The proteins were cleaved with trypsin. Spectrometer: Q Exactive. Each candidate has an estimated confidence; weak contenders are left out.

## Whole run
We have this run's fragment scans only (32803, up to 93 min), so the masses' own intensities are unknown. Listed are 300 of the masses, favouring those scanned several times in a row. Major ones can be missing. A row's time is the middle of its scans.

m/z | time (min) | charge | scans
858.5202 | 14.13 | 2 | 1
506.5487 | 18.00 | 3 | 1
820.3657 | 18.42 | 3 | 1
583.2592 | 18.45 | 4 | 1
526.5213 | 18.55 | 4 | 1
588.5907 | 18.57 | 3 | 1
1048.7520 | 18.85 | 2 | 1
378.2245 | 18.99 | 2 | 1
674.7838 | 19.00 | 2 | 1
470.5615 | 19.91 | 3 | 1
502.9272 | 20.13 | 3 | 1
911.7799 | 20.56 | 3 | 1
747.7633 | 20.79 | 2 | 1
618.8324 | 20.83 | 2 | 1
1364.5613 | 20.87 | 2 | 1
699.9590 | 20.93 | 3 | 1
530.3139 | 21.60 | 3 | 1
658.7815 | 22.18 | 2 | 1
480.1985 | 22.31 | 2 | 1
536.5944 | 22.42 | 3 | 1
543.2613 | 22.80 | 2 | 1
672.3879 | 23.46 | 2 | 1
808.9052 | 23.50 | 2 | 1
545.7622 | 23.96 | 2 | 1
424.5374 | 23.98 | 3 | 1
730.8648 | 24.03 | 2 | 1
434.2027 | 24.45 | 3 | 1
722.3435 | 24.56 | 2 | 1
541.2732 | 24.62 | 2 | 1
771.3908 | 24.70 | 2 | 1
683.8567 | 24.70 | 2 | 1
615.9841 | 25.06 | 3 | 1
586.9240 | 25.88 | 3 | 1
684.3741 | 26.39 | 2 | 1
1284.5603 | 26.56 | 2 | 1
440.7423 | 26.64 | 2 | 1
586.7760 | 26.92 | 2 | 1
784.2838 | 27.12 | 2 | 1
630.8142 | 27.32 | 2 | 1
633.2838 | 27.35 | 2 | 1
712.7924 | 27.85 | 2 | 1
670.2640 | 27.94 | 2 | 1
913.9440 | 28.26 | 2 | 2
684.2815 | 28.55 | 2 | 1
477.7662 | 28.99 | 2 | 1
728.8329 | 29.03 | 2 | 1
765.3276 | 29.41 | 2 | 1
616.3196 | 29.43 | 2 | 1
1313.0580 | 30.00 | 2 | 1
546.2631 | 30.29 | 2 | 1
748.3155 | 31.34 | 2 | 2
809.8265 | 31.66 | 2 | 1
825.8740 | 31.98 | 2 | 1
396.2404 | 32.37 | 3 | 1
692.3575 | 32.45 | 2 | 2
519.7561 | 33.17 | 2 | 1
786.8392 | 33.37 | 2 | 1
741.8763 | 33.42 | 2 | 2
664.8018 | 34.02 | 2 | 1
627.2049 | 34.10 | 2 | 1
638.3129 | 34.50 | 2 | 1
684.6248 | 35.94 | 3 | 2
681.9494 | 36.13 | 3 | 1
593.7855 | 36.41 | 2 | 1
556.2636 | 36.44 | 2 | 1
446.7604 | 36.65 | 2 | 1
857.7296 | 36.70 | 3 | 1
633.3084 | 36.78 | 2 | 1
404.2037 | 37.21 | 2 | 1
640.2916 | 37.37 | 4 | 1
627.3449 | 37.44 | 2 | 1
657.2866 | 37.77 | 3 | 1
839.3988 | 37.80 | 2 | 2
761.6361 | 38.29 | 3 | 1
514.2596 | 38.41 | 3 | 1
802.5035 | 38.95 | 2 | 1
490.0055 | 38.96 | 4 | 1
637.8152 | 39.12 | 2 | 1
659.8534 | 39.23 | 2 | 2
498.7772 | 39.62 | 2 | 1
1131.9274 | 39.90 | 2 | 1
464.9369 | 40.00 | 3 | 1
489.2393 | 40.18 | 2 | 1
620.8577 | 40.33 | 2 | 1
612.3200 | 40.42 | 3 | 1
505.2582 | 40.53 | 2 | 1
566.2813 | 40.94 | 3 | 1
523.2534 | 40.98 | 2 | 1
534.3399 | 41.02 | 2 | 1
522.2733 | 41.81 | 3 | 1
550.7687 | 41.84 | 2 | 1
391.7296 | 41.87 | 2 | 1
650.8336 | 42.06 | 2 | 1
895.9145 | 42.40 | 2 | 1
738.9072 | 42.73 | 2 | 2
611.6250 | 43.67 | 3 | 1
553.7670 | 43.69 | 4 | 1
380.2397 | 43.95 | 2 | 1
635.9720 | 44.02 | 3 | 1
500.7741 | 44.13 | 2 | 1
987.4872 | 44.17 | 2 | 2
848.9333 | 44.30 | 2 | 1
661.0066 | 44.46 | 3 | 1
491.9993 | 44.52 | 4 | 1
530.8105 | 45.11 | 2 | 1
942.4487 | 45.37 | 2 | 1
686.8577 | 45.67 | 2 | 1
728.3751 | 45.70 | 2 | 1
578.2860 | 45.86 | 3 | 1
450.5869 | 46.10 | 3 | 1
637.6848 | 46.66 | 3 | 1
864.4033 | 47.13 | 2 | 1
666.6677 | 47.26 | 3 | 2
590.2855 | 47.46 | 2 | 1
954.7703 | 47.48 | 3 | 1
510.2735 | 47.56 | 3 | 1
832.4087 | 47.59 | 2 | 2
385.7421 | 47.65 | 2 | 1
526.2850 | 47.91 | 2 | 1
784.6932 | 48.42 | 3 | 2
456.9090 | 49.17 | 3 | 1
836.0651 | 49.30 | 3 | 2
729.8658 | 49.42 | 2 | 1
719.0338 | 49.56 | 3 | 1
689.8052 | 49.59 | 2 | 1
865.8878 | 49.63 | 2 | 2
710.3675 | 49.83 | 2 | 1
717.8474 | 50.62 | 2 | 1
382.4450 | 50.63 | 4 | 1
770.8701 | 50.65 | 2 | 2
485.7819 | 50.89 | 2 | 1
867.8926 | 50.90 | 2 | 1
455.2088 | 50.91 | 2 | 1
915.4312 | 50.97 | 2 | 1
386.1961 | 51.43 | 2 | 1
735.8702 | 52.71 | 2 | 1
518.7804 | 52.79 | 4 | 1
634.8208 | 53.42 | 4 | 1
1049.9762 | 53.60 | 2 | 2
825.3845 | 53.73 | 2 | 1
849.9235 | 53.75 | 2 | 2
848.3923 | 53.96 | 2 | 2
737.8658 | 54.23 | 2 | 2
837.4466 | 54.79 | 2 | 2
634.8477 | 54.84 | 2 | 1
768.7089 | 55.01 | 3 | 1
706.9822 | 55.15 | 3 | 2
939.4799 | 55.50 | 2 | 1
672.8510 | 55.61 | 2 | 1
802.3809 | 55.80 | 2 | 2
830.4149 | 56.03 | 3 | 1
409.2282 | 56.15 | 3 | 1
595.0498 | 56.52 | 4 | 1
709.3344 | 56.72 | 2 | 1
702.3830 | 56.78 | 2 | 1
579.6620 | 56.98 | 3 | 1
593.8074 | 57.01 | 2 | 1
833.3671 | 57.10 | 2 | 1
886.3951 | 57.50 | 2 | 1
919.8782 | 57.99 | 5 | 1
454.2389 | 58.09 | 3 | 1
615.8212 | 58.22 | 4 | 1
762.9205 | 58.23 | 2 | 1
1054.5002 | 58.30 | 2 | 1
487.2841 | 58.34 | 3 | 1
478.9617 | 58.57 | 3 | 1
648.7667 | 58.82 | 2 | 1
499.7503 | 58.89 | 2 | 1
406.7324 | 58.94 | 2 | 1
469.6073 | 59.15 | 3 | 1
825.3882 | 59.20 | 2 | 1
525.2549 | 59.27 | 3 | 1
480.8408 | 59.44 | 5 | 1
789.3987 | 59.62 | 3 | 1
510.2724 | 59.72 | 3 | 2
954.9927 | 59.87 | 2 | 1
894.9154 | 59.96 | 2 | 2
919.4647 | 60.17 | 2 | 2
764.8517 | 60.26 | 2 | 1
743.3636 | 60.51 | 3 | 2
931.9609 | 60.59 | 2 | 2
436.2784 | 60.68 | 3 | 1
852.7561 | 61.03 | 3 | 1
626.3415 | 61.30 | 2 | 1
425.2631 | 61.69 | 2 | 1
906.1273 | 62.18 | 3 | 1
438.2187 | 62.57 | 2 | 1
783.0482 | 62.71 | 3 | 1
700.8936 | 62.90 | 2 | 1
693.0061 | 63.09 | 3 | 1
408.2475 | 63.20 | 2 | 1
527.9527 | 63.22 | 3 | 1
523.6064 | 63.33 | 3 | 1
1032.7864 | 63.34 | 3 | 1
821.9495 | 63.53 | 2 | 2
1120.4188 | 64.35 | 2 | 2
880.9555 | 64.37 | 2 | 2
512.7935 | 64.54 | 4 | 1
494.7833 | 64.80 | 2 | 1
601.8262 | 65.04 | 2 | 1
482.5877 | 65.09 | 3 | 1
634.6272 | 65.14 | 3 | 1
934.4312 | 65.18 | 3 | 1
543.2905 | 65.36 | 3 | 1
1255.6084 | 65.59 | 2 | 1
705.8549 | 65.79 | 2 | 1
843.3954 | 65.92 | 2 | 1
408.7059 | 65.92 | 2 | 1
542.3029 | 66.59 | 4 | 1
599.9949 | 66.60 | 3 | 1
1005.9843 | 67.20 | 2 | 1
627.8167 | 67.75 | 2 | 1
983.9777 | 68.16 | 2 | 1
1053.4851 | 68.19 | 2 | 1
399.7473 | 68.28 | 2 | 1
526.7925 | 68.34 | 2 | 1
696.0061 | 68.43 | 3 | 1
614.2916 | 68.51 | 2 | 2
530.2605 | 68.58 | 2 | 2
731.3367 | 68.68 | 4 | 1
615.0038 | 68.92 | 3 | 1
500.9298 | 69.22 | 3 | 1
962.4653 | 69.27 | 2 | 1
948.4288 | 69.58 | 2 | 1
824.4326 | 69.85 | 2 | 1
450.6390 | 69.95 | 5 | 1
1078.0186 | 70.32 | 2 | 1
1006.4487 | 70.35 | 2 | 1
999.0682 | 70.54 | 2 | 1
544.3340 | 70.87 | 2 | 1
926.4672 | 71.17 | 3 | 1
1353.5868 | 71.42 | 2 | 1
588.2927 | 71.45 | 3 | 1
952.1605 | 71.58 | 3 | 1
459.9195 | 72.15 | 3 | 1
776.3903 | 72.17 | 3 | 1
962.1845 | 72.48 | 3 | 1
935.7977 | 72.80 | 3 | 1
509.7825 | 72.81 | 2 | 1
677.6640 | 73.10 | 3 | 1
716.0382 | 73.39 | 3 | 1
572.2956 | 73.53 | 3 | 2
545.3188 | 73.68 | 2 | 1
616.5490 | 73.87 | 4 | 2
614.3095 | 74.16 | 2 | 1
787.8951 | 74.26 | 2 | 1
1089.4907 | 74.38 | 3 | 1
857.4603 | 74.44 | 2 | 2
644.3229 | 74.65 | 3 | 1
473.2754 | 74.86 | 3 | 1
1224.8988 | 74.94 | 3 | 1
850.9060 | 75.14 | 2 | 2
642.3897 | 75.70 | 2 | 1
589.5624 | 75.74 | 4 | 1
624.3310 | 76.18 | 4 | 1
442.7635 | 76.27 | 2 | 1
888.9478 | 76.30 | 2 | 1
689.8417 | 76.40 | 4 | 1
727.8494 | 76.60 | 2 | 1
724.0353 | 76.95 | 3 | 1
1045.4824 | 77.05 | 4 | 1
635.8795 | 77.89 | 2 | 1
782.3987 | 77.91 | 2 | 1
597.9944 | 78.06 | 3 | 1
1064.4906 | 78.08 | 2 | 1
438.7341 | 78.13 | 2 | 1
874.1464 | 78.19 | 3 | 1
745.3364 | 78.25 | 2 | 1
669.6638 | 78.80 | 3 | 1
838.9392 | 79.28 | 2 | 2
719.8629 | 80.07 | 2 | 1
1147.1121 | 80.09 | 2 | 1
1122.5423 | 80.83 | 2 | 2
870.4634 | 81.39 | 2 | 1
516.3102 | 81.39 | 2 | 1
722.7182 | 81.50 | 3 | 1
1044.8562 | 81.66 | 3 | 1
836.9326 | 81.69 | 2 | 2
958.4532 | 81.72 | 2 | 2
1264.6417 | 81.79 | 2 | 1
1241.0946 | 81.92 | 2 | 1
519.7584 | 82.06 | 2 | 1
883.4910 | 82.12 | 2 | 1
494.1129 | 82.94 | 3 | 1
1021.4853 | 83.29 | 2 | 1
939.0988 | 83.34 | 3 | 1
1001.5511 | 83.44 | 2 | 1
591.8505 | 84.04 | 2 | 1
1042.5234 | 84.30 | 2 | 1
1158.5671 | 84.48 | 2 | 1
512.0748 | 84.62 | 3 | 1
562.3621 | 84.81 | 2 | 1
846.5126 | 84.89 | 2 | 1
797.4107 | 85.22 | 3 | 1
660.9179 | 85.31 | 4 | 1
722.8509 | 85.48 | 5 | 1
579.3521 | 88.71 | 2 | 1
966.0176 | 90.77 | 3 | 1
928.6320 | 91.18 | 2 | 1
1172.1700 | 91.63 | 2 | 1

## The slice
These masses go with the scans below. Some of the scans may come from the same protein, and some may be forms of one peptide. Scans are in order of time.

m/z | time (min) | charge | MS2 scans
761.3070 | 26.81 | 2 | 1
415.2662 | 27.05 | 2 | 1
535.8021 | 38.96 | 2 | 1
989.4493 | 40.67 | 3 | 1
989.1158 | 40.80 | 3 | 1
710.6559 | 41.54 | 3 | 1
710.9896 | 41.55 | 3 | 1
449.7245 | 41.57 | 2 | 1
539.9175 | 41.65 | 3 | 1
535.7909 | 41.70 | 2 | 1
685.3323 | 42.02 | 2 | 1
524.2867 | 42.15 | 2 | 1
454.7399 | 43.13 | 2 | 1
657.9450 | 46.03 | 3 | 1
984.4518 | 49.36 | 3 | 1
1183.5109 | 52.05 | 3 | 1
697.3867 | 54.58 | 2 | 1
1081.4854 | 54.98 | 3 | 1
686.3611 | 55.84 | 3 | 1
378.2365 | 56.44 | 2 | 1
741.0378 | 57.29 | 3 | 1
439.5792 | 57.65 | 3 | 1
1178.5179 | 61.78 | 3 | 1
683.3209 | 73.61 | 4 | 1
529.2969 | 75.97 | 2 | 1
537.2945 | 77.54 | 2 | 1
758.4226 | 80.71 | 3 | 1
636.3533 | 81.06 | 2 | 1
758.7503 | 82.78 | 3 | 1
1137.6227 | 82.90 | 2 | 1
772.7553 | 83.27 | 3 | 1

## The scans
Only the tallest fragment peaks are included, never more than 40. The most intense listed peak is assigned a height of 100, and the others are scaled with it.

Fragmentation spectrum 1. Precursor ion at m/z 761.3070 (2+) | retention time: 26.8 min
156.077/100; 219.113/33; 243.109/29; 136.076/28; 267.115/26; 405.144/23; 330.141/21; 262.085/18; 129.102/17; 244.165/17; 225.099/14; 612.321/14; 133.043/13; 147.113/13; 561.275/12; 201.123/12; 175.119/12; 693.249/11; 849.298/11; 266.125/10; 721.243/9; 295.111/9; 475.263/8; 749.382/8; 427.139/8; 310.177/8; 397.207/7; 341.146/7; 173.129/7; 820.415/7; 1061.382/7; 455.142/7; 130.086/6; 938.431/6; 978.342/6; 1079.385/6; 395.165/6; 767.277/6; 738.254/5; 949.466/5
Top hit: YMC(+57.02)EHQETISSH (99%)
Annotated peaks: 133.043: immonium C(cam), 136.076: immonium Y, 156.077: y1, 173.129: IS-CO internal, 201.123: IS internal, 225.099: y2-H2O, 243.109: y2, 266.125: HQ internal, 267.115: a2, 295.111: b2, 330.141: y3, 395.165: EHQ internal, 427.139: C(+57.02)EH internal, 455.142: b3, 693.249: a5, 721.243: b5, 849.298: b6, 938.431: y8, 978.342: b7, 1061.382: b8-H2O, 1079.385: b8

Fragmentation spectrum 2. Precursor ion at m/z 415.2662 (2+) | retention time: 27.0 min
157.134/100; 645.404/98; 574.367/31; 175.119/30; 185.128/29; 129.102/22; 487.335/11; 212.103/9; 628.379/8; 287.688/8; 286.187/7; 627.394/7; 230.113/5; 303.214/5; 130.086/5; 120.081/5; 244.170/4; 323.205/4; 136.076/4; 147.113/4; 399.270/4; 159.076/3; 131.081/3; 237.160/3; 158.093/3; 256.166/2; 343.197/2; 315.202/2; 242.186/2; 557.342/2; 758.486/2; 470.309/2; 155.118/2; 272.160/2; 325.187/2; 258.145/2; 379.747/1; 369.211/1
Top hit: AIASALKR (99%)
Annotated peaks: 131.081: AS-CO internal, 157.134: a2, 158.093: y1-NH3, 159.076: AS internal, 175.119: y1, 185.128: b2, 212.103: ASA-H2O internal, 230.113: ASA internal, 242.186: LK internal, 244.170: y4^2, 256.166: b3, 272.160: IAS internal, 286.187: y2-NH3, 287.688: y5^2, 303.214: y2, 315.202: a4, 323.205: y6^2, 325.187: b4-H2O, 343.197: b4, 379.747: y7^2, 399.270: y3-NH3, 470.309: y4-NH3, 487.335: y4, 557.342: y5-NH3, 574.367: y5, 627.394: y6-H2O, 628.379: y6-NH3, 645.404: y6, 758.486: y7

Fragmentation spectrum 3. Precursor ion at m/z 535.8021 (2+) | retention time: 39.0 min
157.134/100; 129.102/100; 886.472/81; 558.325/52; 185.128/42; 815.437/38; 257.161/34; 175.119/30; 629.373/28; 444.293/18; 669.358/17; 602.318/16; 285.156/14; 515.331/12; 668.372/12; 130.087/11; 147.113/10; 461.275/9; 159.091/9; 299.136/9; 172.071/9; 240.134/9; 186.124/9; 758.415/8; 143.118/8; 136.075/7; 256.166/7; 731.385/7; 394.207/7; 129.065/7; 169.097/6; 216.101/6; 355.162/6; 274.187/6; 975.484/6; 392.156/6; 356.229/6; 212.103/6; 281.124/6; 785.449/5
Top hit: AIAGENAGLVR (99%)
Annotated peaks: 129.065: AG internal, 157.134: a2, 175.119: y1, 185.128: b2, 256.166: b3, 257.161: y2-NH3, 274.187: y2, 444.293: y4, 515.331: y5, 629.373: y6, 758.415: y7, 815.437: y8, 886.472: y9

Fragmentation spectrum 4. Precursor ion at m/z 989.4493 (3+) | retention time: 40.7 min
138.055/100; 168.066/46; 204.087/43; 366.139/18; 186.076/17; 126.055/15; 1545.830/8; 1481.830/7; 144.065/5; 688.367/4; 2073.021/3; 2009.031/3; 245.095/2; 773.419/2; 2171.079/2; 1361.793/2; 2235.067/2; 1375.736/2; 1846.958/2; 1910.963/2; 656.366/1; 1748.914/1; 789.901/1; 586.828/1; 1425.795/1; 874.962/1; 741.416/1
Top hit: unassigned

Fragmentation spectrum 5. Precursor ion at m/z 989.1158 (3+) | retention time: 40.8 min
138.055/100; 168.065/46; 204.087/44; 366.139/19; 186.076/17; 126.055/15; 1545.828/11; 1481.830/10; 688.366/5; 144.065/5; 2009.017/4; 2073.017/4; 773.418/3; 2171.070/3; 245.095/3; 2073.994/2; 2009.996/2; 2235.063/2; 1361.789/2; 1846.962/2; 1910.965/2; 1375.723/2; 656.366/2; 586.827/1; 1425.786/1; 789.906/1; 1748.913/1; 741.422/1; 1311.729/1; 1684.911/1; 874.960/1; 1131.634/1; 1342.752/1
Top hit: unidentified

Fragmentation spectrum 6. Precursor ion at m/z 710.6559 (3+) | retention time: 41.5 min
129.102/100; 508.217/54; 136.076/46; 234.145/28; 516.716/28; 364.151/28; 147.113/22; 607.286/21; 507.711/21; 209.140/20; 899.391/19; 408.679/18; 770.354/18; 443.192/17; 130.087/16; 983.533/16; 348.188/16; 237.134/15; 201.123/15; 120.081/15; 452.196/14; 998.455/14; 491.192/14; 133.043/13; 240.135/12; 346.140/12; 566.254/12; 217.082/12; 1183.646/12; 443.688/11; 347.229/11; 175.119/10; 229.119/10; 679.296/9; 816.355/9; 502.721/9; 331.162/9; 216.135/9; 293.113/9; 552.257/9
Top hit: KEEYEHSEVVEYVC(+57.02)NSK picked at isotope +1 (99%)
Annotated peaks: 129.102: y1-H2O, 130.087: y1-NH3, 133.043: immonium C(cam), 136.076: immonium Y, 147.113: y1, 201.123: EV-CO internal, 216.135: y2-H2O, 217.082: SE internal, 229.119: EV internal, 234.145: y2, 240.135: b2-H2O, 293.113: EY internal, 331.162: y3-NH3, 348.188: y3, 408.679: b6^2, 443.192: b7-H2O^2, 443.688: b7-NH3^2, 452.196: b7^2, 491.192: y4-NH3, 507.711: b8-H2O^2, 508.217: y4, 516.716: b8^2, 566.254: b9^2, 607.286: y5, 679.296: b5, 770.354: y6, 816.355: b6, 899.391: y7, 998.455: y8

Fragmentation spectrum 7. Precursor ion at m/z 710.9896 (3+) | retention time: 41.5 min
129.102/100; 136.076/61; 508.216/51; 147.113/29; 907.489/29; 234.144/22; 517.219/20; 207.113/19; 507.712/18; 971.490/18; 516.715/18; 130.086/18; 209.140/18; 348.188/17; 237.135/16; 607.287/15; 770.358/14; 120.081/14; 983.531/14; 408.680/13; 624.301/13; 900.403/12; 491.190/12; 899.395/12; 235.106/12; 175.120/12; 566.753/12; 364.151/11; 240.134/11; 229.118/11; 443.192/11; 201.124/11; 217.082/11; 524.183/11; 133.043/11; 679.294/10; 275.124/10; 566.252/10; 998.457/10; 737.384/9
Top hit: KEEYEHSEVVEYVC(+57.02)NSK picked at isotope +2 (99%)
Annotated peaks: 129.102: y1-H2O, 130.086: y1-NH3, 133.043: immonium C(cam), 136.076: immonium Y, 147.113: y1, 201.124: EV-CO internal, 217.082: SE internal, 229.118: EV internal, 234.144: y2, 240.134: b2-H2O, 348.188: y3, 408.680: b6^2, 443.192: b7-H2O^2, 491.190: y4-NH3, 507.712: b8-H2O^2, 508.216: y4, 516.715: b8^2, 517.219: b8^2+i, 566.252: b9^2, 566.753: b9^2+i, 607.287: y5, 679.294: b5, 770.358: y6, 899.395: y7, 900.403: y7+i, 998.457: y8

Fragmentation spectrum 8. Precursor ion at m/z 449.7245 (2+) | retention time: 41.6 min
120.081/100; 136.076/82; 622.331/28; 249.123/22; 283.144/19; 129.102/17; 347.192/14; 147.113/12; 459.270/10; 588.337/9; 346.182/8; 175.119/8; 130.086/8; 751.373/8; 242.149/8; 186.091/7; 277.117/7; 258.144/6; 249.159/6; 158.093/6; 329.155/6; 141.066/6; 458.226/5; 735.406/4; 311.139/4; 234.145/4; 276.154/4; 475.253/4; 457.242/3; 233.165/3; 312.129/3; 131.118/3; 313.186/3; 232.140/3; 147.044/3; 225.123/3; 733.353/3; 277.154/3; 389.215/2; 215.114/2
Top hit: FEYLNGR (99%)
Annotated peaks: 120.081: immonium F, 136.076: immonium Y, 158.093: y1-NH3, 175.119: y1, 215.114: y2-NH3, 232.140: y2, 249.123: a2, 249.159: YL-CO internal, 277.117: b2, 277.154: YL internal, 329.155: y3-NH3, 346.182: y3, 459.270: y4, 622.331: y5, 733.353: y6-H2O, 751.373: y6
Probable co-eluting peptide: YFLQAEK (2+), giving 147.113: y1, 276.154: y2, 311.139: b2, 347.192: y3, 475.253: y4, 588.337: y5, 735.406: y6

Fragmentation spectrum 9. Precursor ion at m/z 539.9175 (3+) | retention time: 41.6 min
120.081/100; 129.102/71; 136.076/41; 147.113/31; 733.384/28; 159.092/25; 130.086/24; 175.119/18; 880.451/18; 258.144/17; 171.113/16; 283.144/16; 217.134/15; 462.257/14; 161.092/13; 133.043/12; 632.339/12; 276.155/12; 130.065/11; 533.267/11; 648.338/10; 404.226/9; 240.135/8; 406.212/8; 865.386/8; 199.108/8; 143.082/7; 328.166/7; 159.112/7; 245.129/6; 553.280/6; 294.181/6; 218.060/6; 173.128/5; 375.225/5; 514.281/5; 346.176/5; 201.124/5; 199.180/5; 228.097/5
Top hit: FYKNEAGC(+57.02)WSVEK (99%)
Annotated peaks: 120.081: immonium F, 129.102: y1-H2O, 130.086: y1-NH3, 133.043: immonium C(cam), 136.076: immonium Y, 147.113: y1, 159.092: immonium W, 218.060: GC(+57.02) internal, 258.144: y2-H2O, 276.155: y2, 283.144: a2, 375.225: y3, 406.212: YKN internal, 462.257: y4, 553.280: b4, 648.338: y5, 865.386: y7

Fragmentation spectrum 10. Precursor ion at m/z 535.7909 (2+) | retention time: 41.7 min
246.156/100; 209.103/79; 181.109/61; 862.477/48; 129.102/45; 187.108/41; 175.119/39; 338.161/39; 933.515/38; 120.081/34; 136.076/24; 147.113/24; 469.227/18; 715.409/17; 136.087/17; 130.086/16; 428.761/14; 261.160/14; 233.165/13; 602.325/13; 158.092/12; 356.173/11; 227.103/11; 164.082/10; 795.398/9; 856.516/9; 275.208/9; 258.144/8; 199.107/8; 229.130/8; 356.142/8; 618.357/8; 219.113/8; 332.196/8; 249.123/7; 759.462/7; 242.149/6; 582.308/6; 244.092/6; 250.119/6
Top hit: HAFILQDAR (99%)
Annotated peaks: 120.081: immonium F, 158.092: y1-NH3, 175.119: y1, 181.109: a2, 209.103: b2, 219.113: AF internal, 229.130: y2-NH3, 233.165: FI-CO internal, 242.149: LQ internal, 244.092: QD internal, 246.156: y2, 261.160: FI internal, 332.196: AFI internal, 338.161: b3-H2O, 356.173: b3, 602.325: y5, 715.409: y6, 862.477: y7, 933.515: y8

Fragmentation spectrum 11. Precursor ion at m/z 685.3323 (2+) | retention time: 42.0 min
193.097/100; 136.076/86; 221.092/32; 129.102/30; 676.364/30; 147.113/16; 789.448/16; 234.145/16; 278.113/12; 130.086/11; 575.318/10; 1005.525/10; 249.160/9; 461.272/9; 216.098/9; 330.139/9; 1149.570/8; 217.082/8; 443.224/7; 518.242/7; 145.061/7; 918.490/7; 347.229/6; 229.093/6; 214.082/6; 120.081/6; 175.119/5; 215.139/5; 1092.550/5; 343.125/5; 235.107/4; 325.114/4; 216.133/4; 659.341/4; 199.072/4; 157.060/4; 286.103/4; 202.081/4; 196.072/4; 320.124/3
Top hit: GYGSSEITNNLSK (99%)
Annotated peaks: 129.102: y1-H2O, 130.086: y1-NH3, 136.076: immonium Y, 145.061: GS internal, 147.113: y1, 193.097: a2, 199.072: SE-H2O internal, 215.139: IT internal, 216.098: TN internal, 216.133: y2-H2O, 217.082: SE internal, 221.092: b2, 229.093: NN internal, 234.145: y2, 278.113: b3, 330.139: TNN internal, 347.229: y3, 443.224: ITNN internal, 461.272: y4, 575.318: y5, 659.341: y6-NH3, 676.364: y6, 789.448: y7, 918.490: y8, 1005.525: y9, 1092.550: y10, 1149.570: y11

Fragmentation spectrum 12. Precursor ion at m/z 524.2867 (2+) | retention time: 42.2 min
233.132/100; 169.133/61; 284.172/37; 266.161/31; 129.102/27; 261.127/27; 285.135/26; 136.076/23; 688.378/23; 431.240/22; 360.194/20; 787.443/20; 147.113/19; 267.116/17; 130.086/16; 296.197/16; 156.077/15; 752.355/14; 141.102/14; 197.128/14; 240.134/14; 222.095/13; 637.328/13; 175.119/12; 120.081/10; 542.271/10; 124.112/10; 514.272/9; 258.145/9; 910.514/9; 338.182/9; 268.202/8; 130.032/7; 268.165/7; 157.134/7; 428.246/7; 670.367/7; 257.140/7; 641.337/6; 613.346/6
Top hit: M(+15.99)LVGTVFHK (99%)
Annotated peaks: 120.081: immonium F, 129.102: y1-H2O, 130.086: y1-NH3, 147.113: y1, 197.128: b2-CH4SO, 233.132: a2, 240.134: VGT-H2O internal, 257.140: FH-CO internal, 258.145: VGT internal, 261.127: b2, 266.161: y2-H2O, 284.172: y2, 285.135: FH internal, 296.197: b3-CH4SO, 360.194: b3, 431.240: y3, 613.346: y5-H2O, 670.367: y6-H2O, 688.378: y6, 787.443: y7

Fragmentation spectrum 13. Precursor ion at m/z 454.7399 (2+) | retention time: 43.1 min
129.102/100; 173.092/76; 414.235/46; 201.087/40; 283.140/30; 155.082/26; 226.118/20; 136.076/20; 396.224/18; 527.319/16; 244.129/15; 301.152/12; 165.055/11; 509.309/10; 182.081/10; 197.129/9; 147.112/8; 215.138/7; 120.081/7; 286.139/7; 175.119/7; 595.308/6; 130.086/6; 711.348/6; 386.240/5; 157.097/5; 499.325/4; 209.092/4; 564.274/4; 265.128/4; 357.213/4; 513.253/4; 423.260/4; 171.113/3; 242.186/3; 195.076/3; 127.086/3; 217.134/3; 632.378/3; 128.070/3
Top hit: EALGDYLK (55%); another sequence or form (45%)
Annotated peaks: 129.102: y1-H2O, 130.086: y1-NH3, 136.076: immonium Y, 147.112: y1, 173.092: a2, 201.087: b2, 242.186: y2-H2O, 286.139: LGD internal, 423.260: y3, 595.308: y5

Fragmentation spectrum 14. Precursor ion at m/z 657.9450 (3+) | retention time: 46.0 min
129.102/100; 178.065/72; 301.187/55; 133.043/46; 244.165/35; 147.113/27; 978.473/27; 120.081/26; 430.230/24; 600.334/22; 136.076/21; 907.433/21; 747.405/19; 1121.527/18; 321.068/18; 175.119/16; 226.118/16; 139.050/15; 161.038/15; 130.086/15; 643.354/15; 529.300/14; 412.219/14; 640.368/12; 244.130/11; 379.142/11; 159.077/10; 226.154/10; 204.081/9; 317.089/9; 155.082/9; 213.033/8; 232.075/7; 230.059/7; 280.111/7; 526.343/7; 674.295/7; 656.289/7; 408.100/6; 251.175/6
Top hit: C(+57.02)C(+57.02)SAEDKE(+14.02)AC(+57.02)FAVEGPK (80%); C(+57.02)C(+57.02)SAE(+14.02)DKEAC(+57.02)FAVEGPK (5%)
Annotated peaks under the best match: 120.081: immonium F, 129.102: y1-H2O, 130.086: y1-NH3, 133.043: a1, 147.113: y1, 155.082: GP internal, 159.077: SA internal, 204.081: AC(+57.02)-CO internal, 226.154: y2-H2O, 232.075: AC(+57.02) internal, 244.130: DK internal, 244.165: y2, 301.187: y3, 321.068: b2, 379.142: AC(+57.02)F internal, 408.100: b3, 412.219: y4-H2O, 430.230: y4, 529.300: y5, 600.334: y6, 747.405: y7, 907.433: y8, 978.473: y9, 1121.527: y10

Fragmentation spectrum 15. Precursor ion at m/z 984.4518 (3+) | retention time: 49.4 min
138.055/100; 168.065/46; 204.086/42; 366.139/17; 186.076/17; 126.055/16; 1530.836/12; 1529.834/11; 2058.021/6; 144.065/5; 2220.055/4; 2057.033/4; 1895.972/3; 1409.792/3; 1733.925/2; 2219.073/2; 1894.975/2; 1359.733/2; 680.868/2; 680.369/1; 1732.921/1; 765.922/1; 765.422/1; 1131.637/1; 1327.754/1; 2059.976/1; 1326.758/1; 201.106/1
Top hit: unidentified

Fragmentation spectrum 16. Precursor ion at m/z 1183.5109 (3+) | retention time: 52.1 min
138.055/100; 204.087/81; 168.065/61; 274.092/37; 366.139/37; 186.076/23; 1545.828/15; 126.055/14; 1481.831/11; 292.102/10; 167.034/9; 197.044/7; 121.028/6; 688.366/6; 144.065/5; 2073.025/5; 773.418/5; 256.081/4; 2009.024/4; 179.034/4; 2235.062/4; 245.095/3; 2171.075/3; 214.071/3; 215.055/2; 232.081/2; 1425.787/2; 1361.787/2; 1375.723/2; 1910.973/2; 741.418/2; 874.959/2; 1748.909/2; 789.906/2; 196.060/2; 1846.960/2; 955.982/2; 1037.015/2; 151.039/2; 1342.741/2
Top hit: unknown

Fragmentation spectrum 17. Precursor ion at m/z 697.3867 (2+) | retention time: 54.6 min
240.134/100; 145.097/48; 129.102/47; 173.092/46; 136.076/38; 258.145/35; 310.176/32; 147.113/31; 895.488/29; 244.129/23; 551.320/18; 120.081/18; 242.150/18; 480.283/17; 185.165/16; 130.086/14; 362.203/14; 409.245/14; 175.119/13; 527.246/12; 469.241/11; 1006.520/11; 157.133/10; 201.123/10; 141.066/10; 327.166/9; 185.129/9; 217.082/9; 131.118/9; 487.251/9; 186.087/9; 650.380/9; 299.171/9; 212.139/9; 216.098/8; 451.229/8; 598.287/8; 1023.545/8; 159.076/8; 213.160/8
Top hit: GTVLQGSTVAAVYK (99%)
Annotated peaks: 129.102: y1-H2O, 130.086: y1-NH3, 136.076: immonium Y, 141.066: b2-H2O, 147.113: y1, 159.076: b2, 185.165: VL-CO internal, 186.087: QG internal, 201.123: TV internal, 213.160: VL internal, 240.134: b3-H2O, 242.150: LQ internal, 258.145: b3, 299.171: LQG internal, 310.176: y2, 409.245: y3, 480.283: y4, 551.320: y5, 895.488: y9, 1006.520: y10-NH3, 1023.545: y10

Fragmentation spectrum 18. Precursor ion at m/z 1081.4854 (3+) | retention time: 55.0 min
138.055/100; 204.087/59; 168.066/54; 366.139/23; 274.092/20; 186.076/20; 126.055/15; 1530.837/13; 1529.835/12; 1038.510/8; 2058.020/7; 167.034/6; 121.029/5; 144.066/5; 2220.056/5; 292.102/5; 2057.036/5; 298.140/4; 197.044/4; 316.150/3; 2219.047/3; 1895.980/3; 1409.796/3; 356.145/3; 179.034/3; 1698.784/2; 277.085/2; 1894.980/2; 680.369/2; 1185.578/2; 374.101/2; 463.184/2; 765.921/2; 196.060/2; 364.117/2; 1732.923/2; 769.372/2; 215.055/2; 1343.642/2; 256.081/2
Top hit: no peptide assigned

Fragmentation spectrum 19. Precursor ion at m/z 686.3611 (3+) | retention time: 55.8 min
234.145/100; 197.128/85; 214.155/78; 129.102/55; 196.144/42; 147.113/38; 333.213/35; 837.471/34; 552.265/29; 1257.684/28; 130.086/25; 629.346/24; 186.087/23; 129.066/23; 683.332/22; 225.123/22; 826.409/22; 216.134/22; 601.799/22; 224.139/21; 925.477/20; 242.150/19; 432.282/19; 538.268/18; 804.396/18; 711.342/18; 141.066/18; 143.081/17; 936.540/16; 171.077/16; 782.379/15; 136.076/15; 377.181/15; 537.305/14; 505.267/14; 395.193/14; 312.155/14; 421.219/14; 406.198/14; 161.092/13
Top hit: QLSTGQNAPSHVYLEVVSK (99%)
Annotated peaks: 129.102: y1-H2O, 130.086: y1-NH3, 136.076: immonium Y, 147.113: y1, 186.087: GQ internal, 214.155: a2, 216.134: y2-H2O, 224.139: b2-H2O, 225.123: b2-NH3, 234.145: y2, 242.150: b2, 312.155: b3-NH3, 333.213: y3, 406.198: YLE internal, 421.219: PSHV internal, 432.282: y4, 505.267: VYLE internal, 537.305: y9^2, 552.265: b11-H2O^2, 601.799: b12-H2O^2, 629.346: y11^2, 683.332: b13-H2O^2, 711.342: b7-H2O, 782.379: b8-H2O, 804.396: b15-H2O^2, 837.471: y7, 936.540: y8, 1257.684: y11

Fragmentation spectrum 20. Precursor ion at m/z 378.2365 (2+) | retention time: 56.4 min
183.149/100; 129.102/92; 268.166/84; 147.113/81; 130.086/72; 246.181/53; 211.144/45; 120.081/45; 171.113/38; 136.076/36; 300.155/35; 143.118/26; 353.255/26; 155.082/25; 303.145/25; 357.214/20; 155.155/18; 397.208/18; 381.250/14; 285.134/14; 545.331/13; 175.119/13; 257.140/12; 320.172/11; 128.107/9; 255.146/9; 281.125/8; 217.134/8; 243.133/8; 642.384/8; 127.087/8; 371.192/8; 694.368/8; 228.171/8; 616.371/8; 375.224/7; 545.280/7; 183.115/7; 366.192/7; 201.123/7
Top hit: LGPLEVK (98%)
Annotated peaks: 129.102: y1-H2O, 130.086: y1-NH3, 143.118: a2, 147.113: y1, 171.113: b2, 228.171: y2-H2O, 246.181: y2, 268.166: b3, 353.255: a4, 357.214: y3-H2O, 375.224: y3, 381.250: b4, 397.208: GPLE internal, 642.384: y6

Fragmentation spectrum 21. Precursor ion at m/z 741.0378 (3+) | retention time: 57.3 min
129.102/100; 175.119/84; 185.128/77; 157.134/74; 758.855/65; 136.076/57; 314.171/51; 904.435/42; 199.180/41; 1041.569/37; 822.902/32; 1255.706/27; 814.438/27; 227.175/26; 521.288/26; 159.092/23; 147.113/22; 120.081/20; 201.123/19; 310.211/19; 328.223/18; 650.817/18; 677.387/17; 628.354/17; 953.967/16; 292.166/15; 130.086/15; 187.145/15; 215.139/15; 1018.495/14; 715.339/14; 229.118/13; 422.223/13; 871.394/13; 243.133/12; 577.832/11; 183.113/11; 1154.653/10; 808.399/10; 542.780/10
Top hit: ALEVYKSESEAYASFRVDR picked at isotope +1 (99%)
Annotated peaks: 120.081: immonium F, 136.076: immonium Y, 157.134: a2, 175.119: y1, 185.128: b2, 201.123: EV-CO internal, 215.139: LE-CO internal, 229.118: EV internal, 243.133: LE internal, 292.166: YK internal, 314.171: b3, 542.780: y9^2, 650.817: y11^2, 715.339: y12^2, 758.855: y13^2, 822.902: y14^2, 904.435: y15^2, 953.967: y16^2, 1018.495: y17^2

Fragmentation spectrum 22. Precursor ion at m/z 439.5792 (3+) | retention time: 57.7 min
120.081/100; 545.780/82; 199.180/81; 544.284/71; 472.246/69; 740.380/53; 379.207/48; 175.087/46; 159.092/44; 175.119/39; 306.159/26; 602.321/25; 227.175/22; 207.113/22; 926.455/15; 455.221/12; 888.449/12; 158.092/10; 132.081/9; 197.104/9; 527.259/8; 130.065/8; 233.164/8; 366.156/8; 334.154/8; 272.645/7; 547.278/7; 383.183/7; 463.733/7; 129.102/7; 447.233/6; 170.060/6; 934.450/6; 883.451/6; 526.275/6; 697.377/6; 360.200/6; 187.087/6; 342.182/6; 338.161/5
Top hit: LLFWGRPSGGAR (99%)
Annotated peaks: 120.081: immonium F, 158.092: y1-NH3, 159.092: immonium W, 175.119: y1, 199.180: a2, 227.175: b2, 272.645: y6^2, 306.159: FW-CO internal, 334.154: FW internal, 342.182: y7-NH3^2, 360.200: y4, 379.207: y8^2, 447.233: y5, 463.733: y9-NH3^2, 472.246: y9^2, 526.275: y6-H2O, 527.259: y6-NH3, 544.284: y6, 545.780: y10^2, 547.278: FWGR internal, 602.321: y11^2, 740.380: y8-NH3, 926.455: y9-NH3

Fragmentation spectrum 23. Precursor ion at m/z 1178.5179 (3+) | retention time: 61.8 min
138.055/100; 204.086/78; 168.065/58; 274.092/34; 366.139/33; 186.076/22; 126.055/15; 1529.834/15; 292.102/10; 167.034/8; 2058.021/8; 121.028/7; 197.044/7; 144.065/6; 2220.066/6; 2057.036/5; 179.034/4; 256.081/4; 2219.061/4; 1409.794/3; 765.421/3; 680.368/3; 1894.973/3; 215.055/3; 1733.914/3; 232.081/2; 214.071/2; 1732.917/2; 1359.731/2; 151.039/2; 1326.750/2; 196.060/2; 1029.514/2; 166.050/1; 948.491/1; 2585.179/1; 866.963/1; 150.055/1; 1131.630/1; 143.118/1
Top hit: no confident match

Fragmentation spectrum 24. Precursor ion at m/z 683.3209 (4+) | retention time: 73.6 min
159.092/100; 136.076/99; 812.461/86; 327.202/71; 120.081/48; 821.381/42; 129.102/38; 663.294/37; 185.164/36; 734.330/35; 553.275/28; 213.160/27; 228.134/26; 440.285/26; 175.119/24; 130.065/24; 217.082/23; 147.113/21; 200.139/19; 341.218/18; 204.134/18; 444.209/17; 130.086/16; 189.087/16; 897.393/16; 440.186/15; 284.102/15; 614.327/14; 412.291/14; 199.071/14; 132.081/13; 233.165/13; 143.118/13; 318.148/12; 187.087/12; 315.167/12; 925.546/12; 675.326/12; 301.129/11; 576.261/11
Top hit: EEKHYYIGISEIAWNYASDQEGK (90%)
Annotated peaks: 129.102: y1-H2O, 130.086: y1-NH3, 136.076: immonium Y, 147.113: y1, 159.092: immonium W, 204.134: y2, 315.167: y3-H2O, 444.209: y4-NH3, 576.261: y5, 663.294: y6, 675.326: b11^2, 734.330: y7, 897.393: y8

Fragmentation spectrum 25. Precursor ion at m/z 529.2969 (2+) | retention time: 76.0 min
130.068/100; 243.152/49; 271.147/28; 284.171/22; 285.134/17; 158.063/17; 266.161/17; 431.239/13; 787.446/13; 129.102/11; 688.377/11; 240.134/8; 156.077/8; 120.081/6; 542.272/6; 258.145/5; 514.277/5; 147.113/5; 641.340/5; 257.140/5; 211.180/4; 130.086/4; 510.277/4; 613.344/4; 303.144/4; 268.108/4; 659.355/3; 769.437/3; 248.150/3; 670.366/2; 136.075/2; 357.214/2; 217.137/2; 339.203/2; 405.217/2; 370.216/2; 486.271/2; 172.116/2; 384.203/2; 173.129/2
Against scan 12, this peptide measures about 10.02 Da heavier. Recurring here: scan 12's y1, y2, y3, y6 and y7. Shifted by that mass: scan 12's b2 to 271.147, b3 to 370.216.
Top hit: (+26.02)-MLVGTVFHK (90%)
Annotated peaks: 120.081: immonium F, 129.102: y1-H2O, 130.068: a1, 130.086: y1-NH3, 147.113: y1, 158.063: b1, 240.134: VGT-H2O internal, 243.152: a2, 257.140: FH-CO internal, 258.145: VGT internal, 266.161: y2-H2O, 271.147: b2, 284.171: y2, 285.134: FH internal, 357.214: VGTV internal, 370.216: b3, 384.203: VFH internal, 431.239: y3, 510.277: b5-H2O, 613.344: y5-H2O, 670.366: y6-H2O, 688.377: y6, 769.437: y7-H2O, 787.446: y7

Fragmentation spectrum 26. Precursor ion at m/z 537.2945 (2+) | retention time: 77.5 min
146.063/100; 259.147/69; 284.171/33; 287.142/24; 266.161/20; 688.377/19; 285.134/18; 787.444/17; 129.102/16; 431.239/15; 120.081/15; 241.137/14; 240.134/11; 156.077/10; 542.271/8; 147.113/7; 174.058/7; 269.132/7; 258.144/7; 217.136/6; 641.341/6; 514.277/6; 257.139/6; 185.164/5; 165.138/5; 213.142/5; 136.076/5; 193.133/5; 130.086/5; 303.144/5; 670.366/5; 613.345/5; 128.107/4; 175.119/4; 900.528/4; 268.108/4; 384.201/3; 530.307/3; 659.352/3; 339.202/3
Relative to scan 25, the neutral mass is about 16.00 Da heavier. The peaks in common include scan 25's y1, y2, y3, y6 and y7. Moved by the same mass: scan 25's b1 to 174.058, b2 to 287.142.
Top hit: (+42.01)-MLVGTVFHK (85%); another sequence or form (15%)
Annotated peaks: 120.081: immonium F, 129.102: y1-H2O, 130.086: y1-NH3, 146.063: a1, 147.113: y1, 174.058: b1, 240.134: VGT-H2O internal, 257.139: FH-CO internal, 258.144: VGT internal, 259.147: a2, 266.161: y2-H2O, 269.132: b2-H2O, 284.171: y2, 285.134: FH internal, 287.142: b2, 384.201: VFH internal, 431.239: y3, 530.307: y4, 613.345: y5-H2O, 670.366: y6-H2O, 688.377: y6, 787.444: y7, 900.528: y8

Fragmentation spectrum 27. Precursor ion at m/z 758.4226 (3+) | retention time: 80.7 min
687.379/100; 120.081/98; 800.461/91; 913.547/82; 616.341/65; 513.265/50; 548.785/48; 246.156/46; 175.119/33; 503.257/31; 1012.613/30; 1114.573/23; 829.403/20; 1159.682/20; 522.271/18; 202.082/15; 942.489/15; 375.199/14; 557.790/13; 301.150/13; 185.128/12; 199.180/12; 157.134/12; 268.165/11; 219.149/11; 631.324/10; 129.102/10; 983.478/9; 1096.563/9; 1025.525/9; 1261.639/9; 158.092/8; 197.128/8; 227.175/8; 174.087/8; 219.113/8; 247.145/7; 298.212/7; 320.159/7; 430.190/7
Top hit: NSVEKEAALTAFVLIALQEAR (99%)
Annotated peaks: 120.081: immonium F, 157.134: AL-CO internal, 158.092: y1-NH3, 174.087: a2, 175.119: y1, 185.128: AL internal, 199.180: LI-CO internal, 202.082: b2, 219.113: AF internal, 219.149: FV-CO internal, 227.175: LI internal, 246.156: y2, 247.145: FV internal, 298.212: LIA internal, 301.150: b3, 320.159: TAF internal, 375.199: y3, 430.190: b4, 503.257: y4, 513.265: b10-H2O^2, 522.271: b10^2, 548.785: b11-H2O^2, 557.790: b11^2, 616.341: y5, 631.324: b12^2, 687.379: y6, 800.461: y7, 829.403: b8, 913.547: y8, 942.489: b9, 1012.613: y9, 1025.525: b10-H2O, 1096.563: b11-H2O, 1114.573: b11, 1159.682: y10, 1261.639: b12

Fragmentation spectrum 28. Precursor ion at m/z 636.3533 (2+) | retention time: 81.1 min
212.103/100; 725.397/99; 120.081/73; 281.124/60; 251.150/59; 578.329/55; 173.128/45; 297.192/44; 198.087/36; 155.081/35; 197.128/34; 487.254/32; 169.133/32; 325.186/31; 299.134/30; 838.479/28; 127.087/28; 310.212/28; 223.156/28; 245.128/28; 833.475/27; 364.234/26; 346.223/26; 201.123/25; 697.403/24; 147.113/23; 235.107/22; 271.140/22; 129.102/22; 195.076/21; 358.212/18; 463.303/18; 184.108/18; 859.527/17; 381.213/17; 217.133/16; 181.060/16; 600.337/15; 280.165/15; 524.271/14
Top hit: HLLVDFLQSLS (85%); another sequence or form (15%)
Annotated peaks: 120.081: immonium F, 201.123: y2-H2O, 223.156: a2, 251.150: b2, 346.223: b3-H2O, 364.234: b3, 463.303: b4, 578.329: b5, 697.403: a6, 725.397: b6, 838.479: b7

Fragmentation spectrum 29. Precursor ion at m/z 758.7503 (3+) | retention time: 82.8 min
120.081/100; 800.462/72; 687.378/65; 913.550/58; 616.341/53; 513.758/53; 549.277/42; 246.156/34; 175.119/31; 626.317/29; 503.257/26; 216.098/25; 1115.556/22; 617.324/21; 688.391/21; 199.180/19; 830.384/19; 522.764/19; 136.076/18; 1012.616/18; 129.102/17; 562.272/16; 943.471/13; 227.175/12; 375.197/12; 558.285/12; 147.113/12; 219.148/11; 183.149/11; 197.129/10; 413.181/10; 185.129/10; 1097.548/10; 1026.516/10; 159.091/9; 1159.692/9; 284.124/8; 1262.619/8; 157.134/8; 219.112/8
Against scan 27, this peptide measures about 0.98 Da heavier. Shared peaks include that scan's y3, y4, y5, y6, y7, y8, y9 and y10. Moved by the same mass, divided by the ion's charge: scan 27's b8 to 830.384, b9 to 943.471, b10^2 to 522.764, b11 to 1115.556, b11^2 to 558.285.
Top hit: N(+0.98)SVEKEAALTAFVLIALQEAR (95%)
Annotated peaks: 120.081: immonium F, 157.134: AL-CO internal, 175.119: y1, 185.129: AL internal, 199.180: LI-CO internal, 219.112: AF internal, 227.175: LI internal, 246.156: y2, 284.124: b3-H2O, 375.197: y3, 503.257: y4, 513.758: b10-H2O^2, 522.764: b10^2, 549.277: b11-H2O^2, 558.285: b11^2, 616.341: y5, 687.378: y6, 800.462: y7, 830.384: b8, 913.550: y8, 943.471: b9, 1012.616: y9, 1026.516: b10-H2O, 1097.548: b11-H2O, 1115.556: b11, 1159.692: y10, 1262.619: b12

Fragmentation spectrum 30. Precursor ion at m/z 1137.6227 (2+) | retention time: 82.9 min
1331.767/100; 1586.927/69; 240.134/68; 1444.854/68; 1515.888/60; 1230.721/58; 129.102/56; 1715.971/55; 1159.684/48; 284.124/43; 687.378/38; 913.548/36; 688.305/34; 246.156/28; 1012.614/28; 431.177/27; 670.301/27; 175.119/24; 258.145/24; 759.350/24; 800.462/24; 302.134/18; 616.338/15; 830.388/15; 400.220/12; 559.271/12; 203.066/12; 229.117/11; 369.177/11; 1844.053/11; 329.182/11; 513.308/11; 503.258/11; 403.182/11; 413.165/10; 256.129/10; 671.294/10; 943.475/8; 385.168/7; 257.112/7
The same neutral mass as scan 29, at another charge and at about the same time. Recurring here: that scan's y2, y4, y5, y6, y7, y8, y9 and y10.
Top hit: N(+0.98)SVEKEAALTAFVLIALQEAR (95%)
Annotated peaks: 175.119: y1, 203.066: b2, 229.117: VE internal, 240.134: EK-H2O internal, 246.156: y2, 258.145: EK internal, 284.124: b3-H2O, 302.134: b3, 329.182: KEA internal, 400.220: KEAA internal, 403.182: a4, 413.165: b4-H2O, 431.177: b4, 503.258: y4, 559.271: b5, 616.338: y5, 670.301: b6-H2O, 671.294: b6-NH3, 687.378: y6, 759.350: b7, 800.462: y7, 830.388: b8, 913.548: y8, 943.475: b9, 1012.614: y9, 1159.684: y10, 1230.721: y11, 1331.767: y12, 1444.854: y13, 1515.888: y14, 1586.927: y15, 1715.971: y16, 1844.053: y17

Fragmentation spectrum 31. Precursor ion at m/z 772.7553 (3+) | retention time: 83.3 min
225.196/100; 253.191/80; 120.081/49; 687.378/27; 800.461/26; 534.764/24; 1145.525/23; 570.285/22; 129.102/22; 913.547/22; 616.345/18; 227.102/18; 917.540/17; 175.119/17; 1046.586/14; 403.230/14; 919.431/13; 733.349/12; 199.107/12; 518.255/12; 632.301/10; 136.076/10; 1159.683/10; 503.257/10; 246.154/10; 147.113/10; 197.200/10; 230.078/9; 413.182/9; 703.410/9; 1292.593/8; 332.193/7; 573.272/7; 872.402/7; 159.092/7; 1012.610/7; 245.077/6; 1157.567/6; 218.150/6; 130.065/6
Against scan 27, this peptide measures about 43.00 Da heavier. Recurring here: that scan's y2, y4, y5, y6, y7, y8, y9 and y10. Shifted by that mass: scan 27's b8 to 872.402, b11 to 1157.567.
Top hit: (+43.01)-NSVEKEAALTAFVLIALQEAR (65%); NSVEK(+43.01)EAALTAFVLIALQEAR (10%); another sequence or form (25%)
Annotated peaks under the best match: 120.081: immonium F, 175.119: y1, 246.154: y2, 503.257: y4, 534.764: b10-H2O^2, 570.285: b11-H2O^2, 616.345: y5, 687.378: y6, 800.461: y7, 872.402: b8, 913.547: y8, 1012.610: y9, 1157.567: b11, 1159.683: y10

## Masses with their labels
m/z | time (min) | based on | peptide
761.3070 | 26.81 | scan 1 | YMC(+57.02)EHQETISSH
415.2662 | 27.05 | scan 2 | AIASALKR
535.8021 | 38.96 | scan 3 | AIAGENAGLVR
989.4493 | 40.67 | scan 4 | unlabelled
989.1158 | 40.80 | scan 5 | unlabelled
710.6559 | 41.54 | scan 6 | KEEYEHSEVVEYVC(+57.02)NSK picked at isotope +1
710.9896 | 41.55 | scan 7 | KEEYEHSEVVEYVC(+57.02)NSK picked at isotope +2
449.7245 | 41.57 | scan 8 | FEYLNGR
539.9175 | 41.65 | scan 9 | FYKNEAGC(+57.02)WSVEK
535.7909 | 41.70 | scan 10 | HAFILQDAR
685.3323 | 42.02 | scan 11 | GYGSSEITNNLSK
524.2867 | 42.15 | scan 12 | M(+15.99)LVGTVFHK
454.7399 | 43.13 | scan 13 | EALGDYLK (uncertain)
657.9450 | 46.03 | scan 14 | C(+57.02)C(+57.02)SAEDKE(+14.02)AC(+57.02)FAVEGPK (site uncertain)
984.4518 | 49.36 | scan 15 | unlabelled
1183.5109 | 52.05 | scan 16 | unlabelled
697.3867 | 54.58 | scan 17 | GTVLQGSTVAAVYK
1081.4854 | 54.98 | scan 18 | unlabelled
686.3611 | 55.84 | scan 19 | QLSTGQNAPSHVYLEVVSK
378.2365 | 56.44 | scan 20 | LGPLEVK
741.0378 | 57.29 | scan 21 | ALEVYKSESEAYASFRVDR picked at isotope +1
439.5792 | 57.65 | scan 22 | LLFWGRPSGGAR
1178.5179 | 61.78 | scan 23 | unlabelled
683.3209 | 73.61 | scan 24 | EEKHYYIGISEIAWNYASDQEGK
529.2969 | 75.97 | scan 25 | (+26.02)-MLVGTVFHK
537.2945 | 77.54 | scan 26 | (+42.01)-MLVGTVFHK
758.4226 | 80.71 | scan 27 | NSVEKEAALTAFVLIALQEAR
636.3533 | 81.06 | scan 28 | HLLVDFLQSLS
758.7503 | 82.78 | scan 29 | N(+0.98)SVEKEAALTAFVLIALQEAR
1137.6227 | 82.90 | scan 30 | N(+0.98)SVEKEAALTAFVLIALQEAR
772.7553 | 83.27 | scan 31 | (+43.01)-NSVEKEAALTAFVLIALQEAR (uncertain)